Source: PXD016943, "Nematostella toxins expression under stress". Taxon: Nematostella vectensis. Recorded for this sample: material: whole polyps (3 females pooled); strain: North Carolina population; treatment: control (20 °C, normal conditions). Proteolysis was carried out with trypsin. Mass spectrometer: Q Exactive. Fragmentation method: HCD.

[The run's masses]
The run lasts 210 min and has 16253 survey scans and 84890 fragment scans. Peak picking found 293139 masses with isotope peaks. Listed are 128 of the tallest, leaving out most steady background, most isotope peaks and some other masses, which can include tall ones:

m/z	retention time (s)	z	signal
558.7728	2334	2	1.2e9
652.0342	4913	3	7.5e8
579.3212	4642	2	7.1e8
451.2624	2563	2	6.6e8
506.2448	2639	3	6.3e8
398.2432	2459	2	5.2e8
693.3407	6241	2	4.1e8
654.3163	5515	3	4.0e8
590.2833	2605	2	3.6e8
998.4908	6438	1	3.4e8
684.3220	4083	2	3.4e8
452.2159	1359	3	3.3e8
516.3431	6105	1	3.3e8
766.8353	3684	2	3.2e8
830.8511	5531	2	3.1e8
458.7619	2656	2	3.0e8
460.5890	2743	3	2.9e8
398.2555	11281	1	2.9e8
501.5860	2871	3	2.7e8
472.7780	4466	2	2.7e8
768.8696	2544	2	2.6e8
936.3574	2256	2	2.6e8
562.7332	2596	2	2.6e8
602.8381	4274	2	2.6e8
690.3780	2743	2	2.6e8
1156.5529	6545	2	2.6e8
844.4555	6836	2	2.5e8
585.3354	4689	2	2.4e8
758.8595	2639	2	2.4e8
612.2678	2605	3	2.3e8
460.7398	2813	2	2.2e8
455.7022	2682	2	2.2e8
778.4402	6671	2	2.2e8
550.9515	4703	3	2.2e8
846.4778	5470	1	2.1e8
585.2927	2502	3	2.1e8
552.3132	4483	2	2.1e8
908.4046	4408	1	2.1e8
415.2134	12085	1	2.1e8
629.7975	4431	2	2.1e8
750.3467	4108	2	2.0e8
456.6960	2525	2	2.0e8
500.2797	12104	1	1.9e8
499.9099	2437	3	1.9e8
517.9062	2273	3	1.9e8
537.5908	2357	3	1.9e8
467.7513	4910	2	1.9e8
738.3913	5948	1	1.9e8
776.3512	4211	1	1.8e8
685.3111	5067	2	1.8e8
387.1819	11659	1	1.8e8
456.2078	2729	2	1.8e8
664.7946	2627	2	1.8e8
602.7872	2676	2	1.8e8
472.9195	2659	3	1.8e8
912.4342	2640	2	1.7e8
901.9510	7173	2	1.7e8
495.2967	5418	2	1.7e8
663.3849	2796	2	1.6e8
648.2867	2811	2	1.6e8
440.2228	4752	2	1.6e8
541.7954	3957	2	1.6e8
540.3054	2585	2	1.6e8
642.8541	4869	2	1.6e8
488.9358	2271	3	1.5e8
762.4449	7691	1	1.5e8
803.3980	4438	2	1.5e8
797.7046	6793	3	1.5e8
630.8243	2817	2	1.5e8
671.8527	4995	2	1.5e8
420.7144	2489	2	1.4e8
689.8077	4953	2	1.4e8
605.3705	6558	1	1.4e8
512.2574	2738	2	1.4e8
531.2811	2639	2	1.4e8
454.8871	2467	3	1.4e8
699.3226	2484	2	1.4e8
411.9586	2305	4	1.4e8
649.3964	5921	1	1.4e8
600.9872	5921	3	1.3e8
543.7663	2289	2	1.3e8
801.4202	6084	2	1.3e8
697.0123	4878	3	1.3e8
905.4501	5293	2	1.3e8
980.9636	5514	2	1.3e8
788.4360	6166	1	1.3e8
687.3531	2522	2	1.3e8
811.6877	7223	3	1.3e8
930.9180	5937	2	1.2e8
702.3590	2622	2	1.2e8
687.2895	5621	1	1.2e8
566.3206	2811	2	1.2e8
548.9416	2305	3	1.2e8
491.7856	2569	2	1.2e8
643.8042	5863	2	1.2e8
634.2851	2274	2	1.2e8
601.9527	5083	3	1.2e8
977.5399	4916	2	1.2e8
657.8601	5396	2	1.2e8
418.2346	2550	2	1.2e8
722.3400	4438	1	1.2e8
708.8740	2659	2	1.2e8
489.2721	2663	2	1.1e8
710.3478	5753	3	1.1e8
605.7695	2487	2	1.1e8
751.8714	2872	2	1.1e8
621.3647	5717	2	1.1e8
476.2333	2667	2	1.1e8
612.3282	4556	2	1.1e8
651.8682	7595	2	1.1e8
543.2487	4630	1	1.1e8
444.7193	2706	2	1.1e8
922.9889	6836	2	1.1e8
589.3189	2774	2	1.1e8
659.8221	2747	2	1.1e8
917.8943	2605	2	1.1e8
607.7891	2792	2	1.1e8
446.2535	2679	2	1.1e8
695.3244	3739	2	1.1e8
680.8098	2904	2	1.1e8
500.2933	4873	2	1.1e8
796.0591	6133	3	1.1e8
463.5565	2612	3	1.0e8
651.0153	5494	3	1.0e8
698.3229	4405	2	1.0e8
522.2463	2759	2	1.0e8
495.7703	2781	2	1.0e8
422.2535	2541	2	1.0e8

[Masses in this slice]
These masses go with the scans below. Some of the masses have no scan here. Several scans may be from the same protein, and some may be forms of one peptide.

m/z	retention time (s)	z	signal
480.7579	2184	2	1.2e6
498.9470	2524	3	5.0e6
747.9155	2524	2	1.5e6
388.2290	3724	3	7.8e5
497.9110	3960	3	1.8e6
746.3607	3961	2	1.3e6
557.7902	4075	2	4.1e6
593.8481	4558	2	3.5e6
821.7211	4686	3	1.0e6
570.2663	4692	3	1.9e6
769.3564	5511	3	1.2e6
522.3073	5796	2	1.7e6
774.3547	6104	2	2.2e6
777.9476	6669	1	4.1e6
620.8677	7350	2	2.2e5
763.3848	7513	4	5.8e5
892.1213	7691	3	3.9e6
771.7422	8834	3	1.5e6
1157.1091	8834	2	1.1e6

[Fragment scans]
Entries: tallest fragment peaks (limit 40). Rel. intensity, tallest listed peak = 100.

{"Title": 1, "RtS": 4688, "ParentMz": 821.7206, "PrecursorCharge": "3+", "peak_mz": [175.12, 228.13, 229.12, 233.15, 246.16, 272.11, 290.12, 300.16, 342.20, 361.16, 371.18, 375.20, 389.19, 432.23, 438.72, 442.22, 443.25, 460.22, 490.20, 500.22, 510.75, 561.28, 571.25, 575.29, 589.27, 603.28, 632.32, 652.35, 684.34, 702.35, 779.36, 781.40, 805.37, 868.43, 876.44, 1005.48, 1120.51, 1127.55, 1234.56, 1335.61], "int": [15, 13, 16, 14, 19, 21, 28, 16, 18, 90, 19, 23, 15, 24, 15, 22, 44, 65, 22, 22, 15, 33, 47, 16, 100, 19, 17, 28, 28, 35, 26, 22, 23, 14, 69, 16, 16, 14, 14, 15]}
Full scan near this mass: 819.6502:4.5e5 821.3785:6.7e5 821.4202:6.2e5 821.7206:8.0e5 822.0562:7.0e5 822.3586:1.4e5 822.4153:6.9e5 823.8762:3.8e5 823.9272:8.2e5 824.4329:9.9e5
Ranking: {"RANPNVESSTATNDEPFAWEAR picked at isotope +1": "99%"}
Ion assignments: 175.12 [y1]; 246.16 [y2]; 375.20 [y3]; 438.72 [y7^2+]; 561.28 [y4]; 632.32 [y5]; 652.35 [b6]; 781.40 [b7]; 868.43 [b8]; 876.44 [y7]; 1005.48 [y8]; 1120.51 [y9]; 1127.55 [b11]; 1234.56 [y10]; 1335.61 [y11]

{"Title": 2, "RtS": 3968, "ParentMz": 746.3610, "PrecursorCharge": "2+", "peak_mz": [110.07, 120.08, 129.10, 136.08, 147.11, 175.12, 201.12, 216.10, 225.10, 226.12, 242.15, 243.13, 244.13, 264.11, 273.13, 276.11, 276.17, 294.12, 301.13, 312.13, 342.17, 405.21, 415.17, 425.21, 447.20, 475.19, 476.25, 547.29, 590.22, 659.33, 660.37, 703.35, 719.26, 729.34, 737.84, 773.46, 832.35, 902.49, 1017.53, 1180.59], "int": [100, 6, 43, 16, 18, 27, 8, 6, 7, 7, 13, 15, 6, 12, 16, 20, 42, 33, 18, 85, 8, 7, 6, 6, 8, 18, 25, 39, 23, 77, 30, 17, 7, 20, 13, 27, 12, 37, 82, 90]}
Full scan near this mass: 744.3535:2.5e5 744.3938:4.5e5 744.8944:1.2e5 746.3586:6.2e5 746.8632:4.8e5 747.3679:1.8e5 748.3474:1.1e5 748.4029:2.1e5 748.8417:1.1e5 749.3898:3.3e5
Ranking: {"SSHYDELLAAETR": "99%"}
Ion assignments: 110.07 [immonium H]; 136.08 [immonium Y]; 175.12 [y1]; 225.10 [SH internal]; 243.13 [EL internal]; 273.13 [HY-28 internal]; 276.17 [y2]; 294.12 [b3-18]; 301.13 [HY internal]; 312.13 [b3]; 405.21 [y3]; 475.19 [b4]; 476.25 [y4]; 547.29 [y5]; 590.22 [b5]; 659.33 [y11^2+]; 660.37 [y6]; 719.26 [b6]; 737.84 [p-17^2+]; 773.46 [y7]; 832.35 [b7]; 902.49 [y8]; 1017.53 [y9]; 1180.59 [y10]

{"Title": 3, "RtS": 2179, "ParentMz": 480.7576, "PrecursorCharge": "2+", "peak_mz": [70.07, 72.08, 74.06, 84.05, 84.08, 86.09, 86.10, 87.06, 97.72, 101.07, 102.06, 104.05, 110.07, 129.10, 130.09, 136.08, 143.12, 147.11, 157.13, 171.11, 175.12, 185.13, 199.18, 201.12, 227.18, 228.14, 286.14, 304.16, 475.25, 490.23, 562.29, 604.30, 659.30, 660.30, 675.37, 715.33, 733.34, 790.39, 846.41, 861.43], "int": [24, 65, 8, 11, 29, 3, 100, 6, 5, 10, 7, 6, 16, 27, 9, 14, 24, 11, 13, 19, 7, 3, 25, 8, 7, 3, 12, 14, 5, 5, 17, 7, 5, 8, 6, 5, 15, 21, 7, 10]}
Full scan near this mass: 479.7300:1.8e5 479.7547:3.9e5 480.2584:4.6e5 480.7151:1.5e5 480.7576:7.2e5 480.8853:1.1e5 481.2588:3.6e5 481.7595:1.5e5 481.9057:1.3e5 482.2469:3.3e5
Ranking: {"VADLSGEAAK": "99%"}
Ion assignments: 72.08 [immonium V]; 84.05 [immonium E-18]; 84.08 [immonium K-17]; 86.10 [immonium L/I]; 102.06 [immonium E]; 129.10 [y1-18]; 130.09 [y1-17]; 143.12 [a2]; 147.11 [y1]; 171.11 [b2]; 201.12 [y2-17]; 286.14 [b3]; 475.25 [y5]; 562.29 [y6]; 675.37 [y7]; 790.39 [y8]; 861.43 [y9]

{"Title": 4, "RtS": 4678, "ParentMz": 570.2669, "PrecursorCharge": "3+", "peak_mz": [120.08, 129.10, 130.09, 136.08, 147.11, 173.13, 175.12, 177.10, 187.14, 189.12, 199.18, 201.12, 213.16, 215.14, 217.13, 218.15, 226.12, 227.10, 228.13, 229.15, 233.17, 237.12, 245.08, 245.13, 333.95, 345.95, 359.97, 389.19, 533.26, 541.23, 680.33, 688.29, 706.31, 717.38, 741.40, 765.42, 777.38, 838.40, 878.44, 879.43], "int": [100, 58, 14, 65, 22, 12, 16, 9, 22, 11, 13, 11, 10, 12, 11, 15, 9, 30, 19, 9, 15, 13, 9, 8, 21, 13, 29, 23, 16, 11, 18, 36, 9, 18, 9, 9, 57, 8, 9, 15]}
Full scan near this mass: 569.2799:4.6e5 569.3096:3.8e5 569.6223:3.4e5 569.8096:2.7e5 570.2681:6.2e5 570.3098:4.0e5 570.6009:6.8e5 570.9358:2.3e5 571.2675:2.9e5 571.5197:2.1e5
Ranking: {"EGDKEFPEPFADEAK": "90%"}
Ion assignments: 120.08 [immonium F]; 129.10 [y1-18]; 130.09 [y1-17]; 147.11 [y1]; 201.12 [y2-17]; 217.13 [FP-28 internal]; 218.15 [y2]; 227.10 [PE internal]; 245.08 [DE internal]; 245.13 [FP internal]; 389.19 [y7^2+]; 533.26 [y5]; 541.23 [b5-18]; 680.33 [y6]; 688.29 [b6-18]; 706.31 [b6]; 777.38 [y7]

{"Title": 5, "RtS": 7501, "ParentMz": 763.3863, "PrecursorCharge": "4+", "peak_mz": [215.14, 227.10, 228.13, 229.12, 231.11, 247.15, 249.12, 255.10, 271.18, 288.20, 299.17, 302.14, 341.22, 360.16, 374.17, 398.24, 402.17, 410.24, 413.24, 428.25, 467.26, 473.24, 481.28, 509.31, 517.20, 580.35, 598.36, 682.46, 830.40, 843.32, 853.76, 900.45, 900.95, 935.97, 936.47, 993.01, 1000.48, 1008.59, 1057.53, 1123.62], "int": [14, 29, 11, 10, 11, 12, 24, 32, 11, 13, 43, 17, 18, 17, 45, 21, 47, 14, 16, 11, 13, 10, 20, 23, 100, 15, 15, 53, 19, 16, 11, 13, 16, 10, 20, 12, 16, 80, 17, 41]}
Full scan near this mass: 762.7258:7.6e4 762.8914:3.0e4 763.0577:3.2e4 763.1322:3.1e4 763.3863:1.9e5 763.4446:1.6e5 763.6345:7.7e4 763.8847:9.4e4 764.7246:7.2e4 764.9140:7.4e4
Ranking: {"EFTLAFVELPKDPDQAEDAMEELQKR picked at isotope +1": "60%"}
Ion assignments: 249.12 [a2]; 360.16 [b3-18]; 473.24 [b4-18]; 830.40 [y14^2+]; 853.76 [y22^3+]; 1000.48 [y17^2+]

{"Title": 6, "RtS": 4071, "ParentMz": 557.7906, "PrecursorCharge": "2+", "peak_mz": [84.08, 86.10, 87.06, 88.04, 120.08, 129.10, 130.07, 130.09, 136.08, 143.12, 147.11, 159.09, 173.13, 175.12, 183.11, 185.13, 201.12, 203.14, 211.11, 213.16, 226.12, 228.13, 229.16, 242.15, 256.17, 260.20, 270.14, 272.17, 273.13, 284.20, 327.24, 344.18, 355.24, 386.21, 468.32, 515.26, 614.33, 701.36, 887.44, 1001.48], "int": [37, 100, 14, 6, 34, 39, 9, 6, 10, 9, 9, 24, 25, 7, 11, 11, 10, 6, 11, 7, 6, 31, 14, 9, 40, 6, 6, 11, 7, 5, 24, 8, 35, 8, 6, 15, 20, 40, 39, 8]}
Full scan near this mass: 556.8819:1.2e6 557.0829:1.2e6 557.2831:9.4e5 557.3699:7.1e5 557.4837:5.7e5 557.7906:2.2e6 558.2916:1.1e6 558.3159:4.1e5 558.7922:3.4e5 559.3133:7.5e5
Ranking: {"INWSVENPR": "99%"}
Ion assignments: 86.10 [immonium L/I]; 87.06 [immonium N]; 159.09 [immonium W]; 175.12 [y1]; 211.11 [b2-17]; 228.13 [b2]; 272.17 [y2]; 386.21 [y3]; 515.26 [y4]; 614.33 [y5]; 701.36 [y6]; 887.44 [y7]; 1001.48 [y8]

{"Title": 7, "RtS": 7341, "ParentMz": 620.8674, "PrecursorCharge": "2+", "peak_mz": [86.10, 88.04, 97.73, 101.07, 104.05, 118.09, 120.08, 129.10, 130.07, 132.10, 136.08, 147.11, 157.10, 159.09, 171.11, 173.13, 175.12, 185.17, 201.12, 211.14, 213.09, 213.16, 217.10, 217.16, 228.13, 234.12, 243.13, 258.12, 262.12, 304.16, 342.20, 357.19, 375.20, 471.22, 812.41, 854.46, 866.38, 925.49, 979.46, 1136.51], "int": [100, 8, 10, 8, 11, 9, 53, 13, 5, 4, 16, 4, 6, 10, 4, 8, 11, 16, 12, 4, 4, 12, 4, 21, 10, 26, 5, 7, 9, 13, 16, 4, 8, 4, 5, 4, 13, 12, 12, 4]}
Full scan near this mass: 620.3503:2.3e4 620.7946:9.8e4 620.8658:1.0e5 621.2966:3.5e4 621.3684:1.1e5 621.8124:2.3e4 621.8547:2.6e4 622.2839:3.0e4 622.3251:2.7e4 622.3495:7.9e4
Ranking: {"VLEIVNADAVVV": "99%"}
Ion assignments: 86.10 [immonium L/I]; 88.04 [immonium D]; 118.09 [y1]; 185.17 [a2]; 213.16 [b2]; 217.16 [y2]; 342.20 [b3]; 854.46 [b8]; 925.49 [b9]

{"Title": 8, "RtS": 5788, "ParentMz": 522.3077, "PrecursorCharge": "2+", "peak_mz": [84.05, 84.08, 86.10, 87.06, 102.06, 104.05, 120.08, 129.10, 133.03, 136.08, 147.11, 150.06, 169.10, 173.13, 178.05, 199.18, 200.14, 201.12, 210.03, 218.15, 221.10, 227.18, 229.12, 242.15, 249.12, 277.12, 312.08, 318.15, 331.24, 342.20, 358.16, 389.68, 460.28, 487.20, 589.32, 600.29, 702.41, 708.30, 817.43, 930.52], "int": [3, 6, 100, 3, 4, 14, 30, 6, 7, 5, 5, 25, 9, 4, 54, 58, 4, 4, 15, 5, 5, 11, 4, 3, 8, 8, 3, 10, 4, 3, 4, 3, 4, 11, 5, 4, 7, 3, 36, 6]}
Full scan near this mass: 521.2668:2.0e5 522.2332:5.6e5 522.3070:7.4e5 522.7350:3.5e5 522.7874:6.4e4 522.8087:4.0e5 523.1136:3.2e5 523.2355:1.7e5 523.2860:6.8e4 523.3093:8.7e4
Ranking: {"LIDLEEIAK": "99%"}
Ion assignments: 84.05 [immonium E-18]; 84.08 [immonium K-17]; 86.10 [immonium L/I]; 102.06 [immonium E]; 129.10 [y1-18]; 147.11 [y1]; 199.18 [a2]; 200.14 [y2-18]; 201.12 [y2-17]; 218.15 [y2]; 227.18 [b2]; 229.12 [ID internal]; 331.24 [y3]; 342.20 [b3]; 358.16 [DLE internal]; 460.28 [y4]; 487.20 [DLEE internal]; 589.32 [y5]; 702.41 [y6]; 817.43 [y7]; 930.52 [y8]

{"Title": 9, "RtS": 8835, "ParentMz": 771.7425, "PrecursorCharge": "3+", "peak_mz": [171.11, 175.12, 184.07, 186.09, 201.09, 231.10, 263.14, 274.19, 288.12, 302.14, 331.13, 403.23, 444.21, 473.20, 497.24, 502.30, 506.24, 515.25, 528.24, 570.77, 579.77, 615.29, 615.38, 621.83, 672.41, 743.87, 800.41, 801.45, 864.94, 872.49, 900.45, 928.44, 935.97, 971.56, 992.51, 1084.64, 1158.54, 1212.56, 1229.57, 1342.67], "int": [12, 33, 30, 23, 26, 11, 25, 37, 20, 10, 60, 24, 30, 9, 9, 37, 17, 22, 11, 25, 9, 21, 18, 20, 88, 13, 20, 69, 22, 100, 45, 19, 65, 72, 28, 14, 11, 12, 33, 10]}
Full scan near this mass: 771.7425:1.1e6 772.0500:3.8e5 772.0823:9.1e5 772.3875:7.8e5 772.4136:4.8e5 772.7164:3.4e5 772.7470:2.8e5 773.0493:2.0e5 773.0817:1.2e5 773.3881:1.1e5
Ranking: {"NATGELENVTEAIVAEGLVEVR": "99%"}
Ion assignments: 171.11 [VA internal]; 175.12 [y1]; 186.09 [b2]; 201.09 [EA internal]; 231.10 [TE internal]; 274.19 [y2]; 288.12 [TGE internal]; 302.14 [TEA internal]; 403.23 [y3]; 444.21 [ENVT internal]; 473.20 [b5]; 502.30 [y4]; 615.38 [y5]; 672.41 [y6]; 801.45 [y7]; 872.49 [y8]; 900.45 [a9]; 928.44 [b9]; 971.56 [y9]; 1084.64 [y10]; 1158.54 [b11]; 1229.57 [b12]

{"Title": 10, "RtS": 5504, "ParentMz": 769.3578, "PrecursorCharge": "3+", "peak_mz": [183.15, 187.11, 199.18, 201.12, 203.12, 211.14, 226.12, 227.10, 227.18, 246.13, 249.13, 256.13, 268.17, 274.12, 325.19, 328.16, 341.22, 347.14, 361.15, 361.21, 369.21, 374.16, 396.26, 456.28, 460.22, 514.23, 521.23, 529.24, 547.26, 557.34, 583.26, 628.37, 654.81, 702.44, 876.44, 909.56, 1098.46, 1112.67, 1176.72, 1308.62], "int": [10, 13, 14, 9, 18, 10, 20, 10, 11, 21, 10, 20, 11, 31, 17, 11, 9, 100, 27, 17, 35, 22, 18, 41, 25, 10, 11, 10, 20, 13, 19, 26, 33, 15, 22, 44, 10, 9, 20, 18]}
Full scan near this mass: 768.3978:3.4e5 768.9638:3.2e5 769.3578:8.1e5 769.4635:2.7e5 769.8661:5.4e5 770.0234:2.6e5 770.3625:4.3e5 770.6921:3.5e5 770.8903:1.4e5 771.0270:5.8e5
Ranking: {"ANPNVESSTATNDEPFAWEAR": "60%"}
Ion assignments: 876.44 [y7]

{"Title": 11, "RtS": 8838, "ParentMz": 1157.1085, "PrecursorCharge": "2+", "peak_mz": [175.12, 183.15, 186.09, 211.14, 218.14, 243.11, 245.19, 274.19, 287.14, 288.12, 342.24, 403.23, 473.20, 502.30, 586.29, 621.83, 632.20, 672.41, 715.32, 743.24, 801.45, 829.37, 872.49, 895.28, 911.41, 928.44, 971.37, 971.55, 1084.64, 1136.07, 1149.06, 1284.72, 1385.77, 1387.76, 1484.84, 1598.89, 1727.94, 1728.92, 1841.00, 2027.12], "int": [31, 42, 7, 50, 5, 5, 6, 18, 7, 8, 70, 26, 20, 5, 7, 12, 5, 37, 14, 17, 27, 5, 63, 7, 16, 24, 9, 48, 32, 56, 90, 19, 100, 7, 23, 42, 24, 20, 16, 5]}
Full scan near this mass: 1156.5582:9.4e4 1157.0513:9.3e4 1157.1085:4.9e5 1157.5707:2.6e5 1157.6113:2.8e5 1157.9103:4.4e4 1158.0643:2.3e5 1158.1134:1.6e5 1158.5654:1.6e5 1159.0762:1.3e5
Same neutral mass as scan 9, at another charge and at about the same time. Recurring here: that scan's y2, y3, y4, y6, y7, y8, y9 and y10.
Ranking: {"NATGELENVTEAIVAEGLVEVR": "99%"}
Ion assignments: 175.12 [y1]; 186.09 [b2]; 274.19 [y2]; 287.14 [b3]; 288.12 [TGE internal]; 403.23 [y3]; 473.20 [b5]; 502.30 [y4]; 586.29 [b6]; 672.41 [y6]; 715.32 [b7]; 801.45 [y7]; 829.37 [b8]; 872.49 [y8]; 911.41 [b9-17]; 928.44 [b9]; 971.55 [y9]; 1084.64 [y10]; 1284.72 [y12]; 1385.77 [y13]; 1484.84 [y14]; 1598.89 [y15]; 1727.94 [y16]; 1841.00 [y17]

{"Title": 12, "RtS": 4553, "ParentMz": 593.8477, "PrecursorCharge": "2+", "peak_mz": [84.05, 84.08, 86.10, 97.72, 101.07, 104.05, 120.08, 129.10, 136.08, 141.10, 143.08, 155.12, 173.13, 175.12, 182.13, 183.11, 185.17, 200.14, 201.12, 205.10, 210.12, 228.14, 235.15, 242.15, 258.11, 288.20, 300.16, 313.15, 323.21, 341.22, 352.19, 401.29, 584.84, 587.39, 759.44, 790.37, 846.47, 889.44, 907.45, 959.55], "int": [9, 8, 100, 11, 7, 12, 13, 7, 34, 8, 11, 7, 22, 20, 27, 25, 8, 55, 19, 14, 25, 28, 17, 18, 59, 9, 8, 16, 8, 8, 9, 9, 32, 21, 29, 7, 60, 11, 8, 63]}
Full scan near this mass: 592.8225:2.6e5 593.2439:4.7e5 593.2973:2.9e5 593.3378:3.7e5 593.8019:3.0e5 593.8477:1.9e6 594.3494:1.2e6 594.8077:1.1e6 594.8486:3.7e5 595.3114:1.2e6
Ranking: {"QVLSGDSVIIR": "99%"}
Ion assignments: 84.05 [immonium Q-17]; 86.10 [immonium L/I]; 101.07 [a1]; 173.13 [LS-28 internal]; 175.12 [y1]; 183.11 [LS-18 internal]; 200.14 [a2]; 201.12 [LS internal]; 210.12 [b2-18]; 228.14 [b2]; 288.20 [y2]; 323.21 [b3-18]; 341.22 [b3]; 401.29 [y3]; 584.84 [p-18^2+]; 587.39 [y5]; 759.44 [y7]; 846.47 [y8]; 959.55 [y9]

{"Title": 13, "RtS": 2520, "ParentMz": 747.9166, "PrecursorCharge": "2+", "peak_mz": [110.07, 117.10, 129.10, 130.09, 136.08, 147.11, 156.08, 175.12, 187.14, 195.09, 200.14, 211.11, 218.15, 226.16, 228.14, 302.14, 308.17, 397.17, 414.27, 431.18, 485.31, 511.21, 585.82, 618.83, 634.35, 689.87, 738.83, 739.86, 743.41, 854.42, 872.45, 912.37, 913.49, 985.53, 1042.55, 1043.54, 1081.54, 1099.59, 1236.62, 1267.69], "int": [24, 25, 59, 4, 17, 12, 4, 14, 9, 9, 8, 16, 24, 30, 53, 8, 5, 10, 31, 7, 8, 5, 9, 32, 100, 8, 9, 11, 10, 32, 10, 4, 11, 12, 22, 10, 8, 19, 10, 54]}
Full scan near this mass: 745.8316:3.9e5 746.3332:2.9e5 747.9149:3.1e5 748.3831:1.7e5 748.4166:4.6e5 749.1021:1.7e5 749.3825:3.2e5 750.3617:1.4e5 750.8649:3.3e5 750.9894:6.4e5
Ranking: {"VQPKEDAELAPVAK": "99%"}
Ion assignments: 129.10 [y1-18]; 130.09 [y1-17]; 147.11 [y1]; 200.14 [a2]; 211.11 [b2-17]; 218.15 [y2]; 226.16 [PK internal]; 228.14 [b2]; 414.27 [y4]; 485.31 [y5]; 585.82 [y11^2+]; 634.35 [y12^2+]; 689.87 [y13-17^2+]; 1042.55 [y10]; 1267.69 [y12]

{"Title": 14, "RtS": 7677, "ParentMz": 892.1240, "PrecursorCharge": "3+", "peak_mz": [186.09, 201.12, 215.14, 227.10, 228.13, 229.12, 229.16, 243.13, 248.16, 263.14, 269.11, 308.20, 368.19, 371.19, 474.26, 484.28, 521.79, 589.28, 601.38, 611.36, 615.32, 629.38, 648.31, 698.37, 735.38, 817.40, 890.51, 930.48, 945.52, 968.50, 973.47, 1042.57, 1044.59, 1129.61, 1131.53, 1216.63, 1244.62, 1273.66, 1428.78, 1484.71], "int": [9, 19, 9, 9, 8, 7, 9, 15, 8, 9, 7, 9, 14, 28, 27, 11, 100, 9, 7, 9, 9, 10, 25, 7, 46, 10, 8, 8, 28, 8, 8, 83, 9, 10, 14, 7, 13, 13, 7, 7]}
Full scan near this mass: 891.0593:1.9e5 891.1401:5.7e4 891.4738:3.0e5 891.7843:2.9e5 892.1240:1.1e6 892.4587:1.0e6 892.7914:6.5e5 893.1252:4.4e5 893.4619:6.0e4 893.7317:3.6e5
Ranking: {"LEQLMTDLNTELGSSPPLPGSFTAR": "90%"}
Ion assignments: 201.12 [DL-28 internal]; 215.14 [a2]; 228.13 [LN internal]; 229.12 [DL internal]; 243.13 [b2]; 308.20 [PPL internal]; 368.19 [y7^2+]; 371.19 [b3]; 484.28 [b4]; 521.79 [y10^2+]; 615.32 [b5]; 735.38 [y7]; 945.52 [y9]; 1042.57 [y10]; 1129.61 [y11]; 1216.63 [y12]; 1273.66 [y13]

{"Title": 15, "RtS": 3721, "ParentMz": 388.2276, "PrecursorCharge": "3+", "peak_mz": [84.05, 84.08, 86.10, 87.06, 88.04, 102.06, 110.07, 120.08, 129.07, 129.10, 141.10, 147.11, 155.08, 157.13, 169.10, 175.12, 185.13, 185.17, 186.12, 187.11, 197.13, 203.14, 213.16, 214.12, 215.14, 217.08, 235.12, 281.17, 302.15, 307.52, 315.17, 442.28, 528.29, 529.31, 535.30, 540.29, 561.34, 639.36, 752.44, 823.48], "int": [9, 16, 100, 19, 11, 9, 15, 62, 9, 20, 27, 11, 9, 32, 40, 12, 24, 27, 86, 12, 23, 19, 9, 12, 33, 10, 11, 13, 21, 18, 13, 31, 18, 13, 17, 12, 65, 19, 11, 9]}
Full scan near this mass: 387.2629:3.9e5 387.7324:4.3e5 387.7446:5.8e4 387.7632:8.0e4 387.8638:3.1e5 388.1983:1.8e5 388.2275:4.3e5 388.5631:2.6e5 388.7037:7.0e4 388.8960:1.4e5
Ranking: {"EIPAIVEHVR": "99%"}
Ion assignments: 84.05 [immonium E-18]; 86.10 [immonium L/I]; 102.06 [a1]; 110.07 [immonium H]; 175.12 [y1]; 215.14 [a2]; 307.52 [y8^3+]; 540.29 [y4]; 639.36 [y5]; 752.44 [y6]; 823.48 [y7]

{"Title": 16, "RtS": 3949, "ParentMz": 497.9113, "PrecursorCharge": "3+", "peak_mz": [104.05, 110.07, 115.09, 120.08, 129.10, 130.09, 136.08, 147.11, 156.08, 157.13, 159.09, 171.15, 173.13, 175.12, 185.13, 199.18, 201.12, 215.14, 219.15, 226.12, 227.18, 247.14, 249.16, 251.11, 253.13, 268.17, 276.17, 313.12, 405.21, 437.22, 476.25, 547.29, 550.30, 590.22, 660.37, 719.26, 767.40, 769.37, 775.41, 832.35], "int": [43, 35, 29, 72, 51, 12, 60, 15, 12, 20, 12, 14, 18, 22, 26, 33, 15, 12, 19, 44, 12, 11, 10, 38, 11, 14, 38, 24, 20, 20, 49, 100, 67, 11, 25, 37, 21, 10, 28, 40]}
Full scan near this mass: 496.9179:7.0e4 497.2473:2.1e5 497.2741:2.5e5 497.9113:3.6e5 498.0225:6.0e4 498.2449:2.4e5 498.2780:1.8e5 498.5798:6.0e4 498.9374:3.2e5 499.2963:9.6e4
The same neutral mass as scan 2, in a different charge state and at about the same time. The peaks in common include that scan's b6, b7, y1, y2, y3, y4, y5 and y6.
Ranking: {"SSHYDELLAAETR": "99%"}
Ion assignments: 110.07 [immonium H]; 136.08 [immonium Y]; 175.12 [y1]; 276.17 [y2]; 405.21 [y3]; 476.25 [y4]; 547.29 [y5]; 590.22 [b5]; 660.37 [y6]; 719.26 [b6]; 832.35 [b7]

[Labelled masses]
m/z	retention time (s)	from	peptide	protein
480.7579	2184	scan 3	VADLSGEAAK	Staphylococcal nuclease domain-containing protein 1 (A7RXU0)
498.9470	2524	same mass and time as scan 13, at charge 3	VQPKEDAELAPVAK	Staphylococcal nuclease domain-containing protein 1 (A7RXU0)
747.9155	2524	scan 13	VQPKEDAELAPVAK	Staphylococcal nuclease domain-containing protein 1 (A7RXU0)
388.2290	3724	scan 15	EIPAIVEHVR	Staphylococcal nuclease domain-containing protein 1 (A7RXU0)
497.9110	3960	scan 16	SSHYDELLAAETR	Staphylococcal nuclease domain-containing protein 1 (A7RXU0)
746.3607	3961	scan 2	SSHYDELLAAETR	Staphylococcal nuclease domain-containing protein 1 (A7RXU0)
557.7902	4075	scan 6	INWSVENPR	Staphylococcal nuclease domain-containing protein 1 (A7RXU0)
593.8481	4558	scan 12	QVLSGDSVIIR	Staphylococcal nuclease domain-containing protein 1 (A7RXU0)
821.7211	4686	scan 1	RANPNVESSTATNDEPFAWEAR picked at isotope +1	Staphylococcal nuclease domain-containing protein 1 (A7RXU0)
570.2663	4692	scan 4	EGDKEFPEPFADEAK	Staphylococcal nuclease domain-containing protein 1 (A7RXU0)
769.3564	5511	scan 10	ANPNVESSTATNDEPFAWEAR (uncertain)	Staphylococcal nuclease domain-containing protein 1 (A7RXU0), if the peptide is right
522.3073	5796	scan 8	LIDLEEIAK	Staphylococcal nuclease domain-containing protein 1 (A7RXU0)
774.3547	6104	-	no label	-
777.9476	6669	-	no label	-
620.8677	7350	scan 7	VLEIVNADAVVV	Staphylococcal nuclease domain-containing protein 1 (A7RXU0)
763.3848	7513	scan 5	EFTLAFVELPKDPDQAEDAMEELQKR picked at isotope +1 (uncertain)	Staphylococcal nuclease domain-containing protein 1 (A7RXU0), if the peptide is right
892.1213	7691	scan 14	LEQLMTDLNTELGSSPPLPGSFTAR	Staphylococcal nuclease domain-containing protein 1 (A7RXU0)
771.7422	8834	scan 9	NATGELENVTEAIVAEGLVEVR	Staphylococcal nuclease domain-containing protein 1 (A7RXU0)
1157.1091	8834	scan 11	NATGELENVTEAIVAEGLVEVR	Staphylococcal nuclease domain-containing protein 1 (A7RXU0)

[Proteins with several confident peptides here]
- Scans 1, 2, 3, 4, 6, 7, 8, 9, 11, 12, 13, 14, 15 and 16: 12 peptides of Staphylococcal nuclease domain-containing protein 1 (NEMVEDRAFT_v1g183195, A7RXU0). These scans cover residues 15-25, 51-72, 106-127, 140-148, 166-174, 184-193, 224-238, 336-347, 367-380, 462-474, 493-502 and 697-721 of its 897 residues. Scans 5 and 10 may belong here too.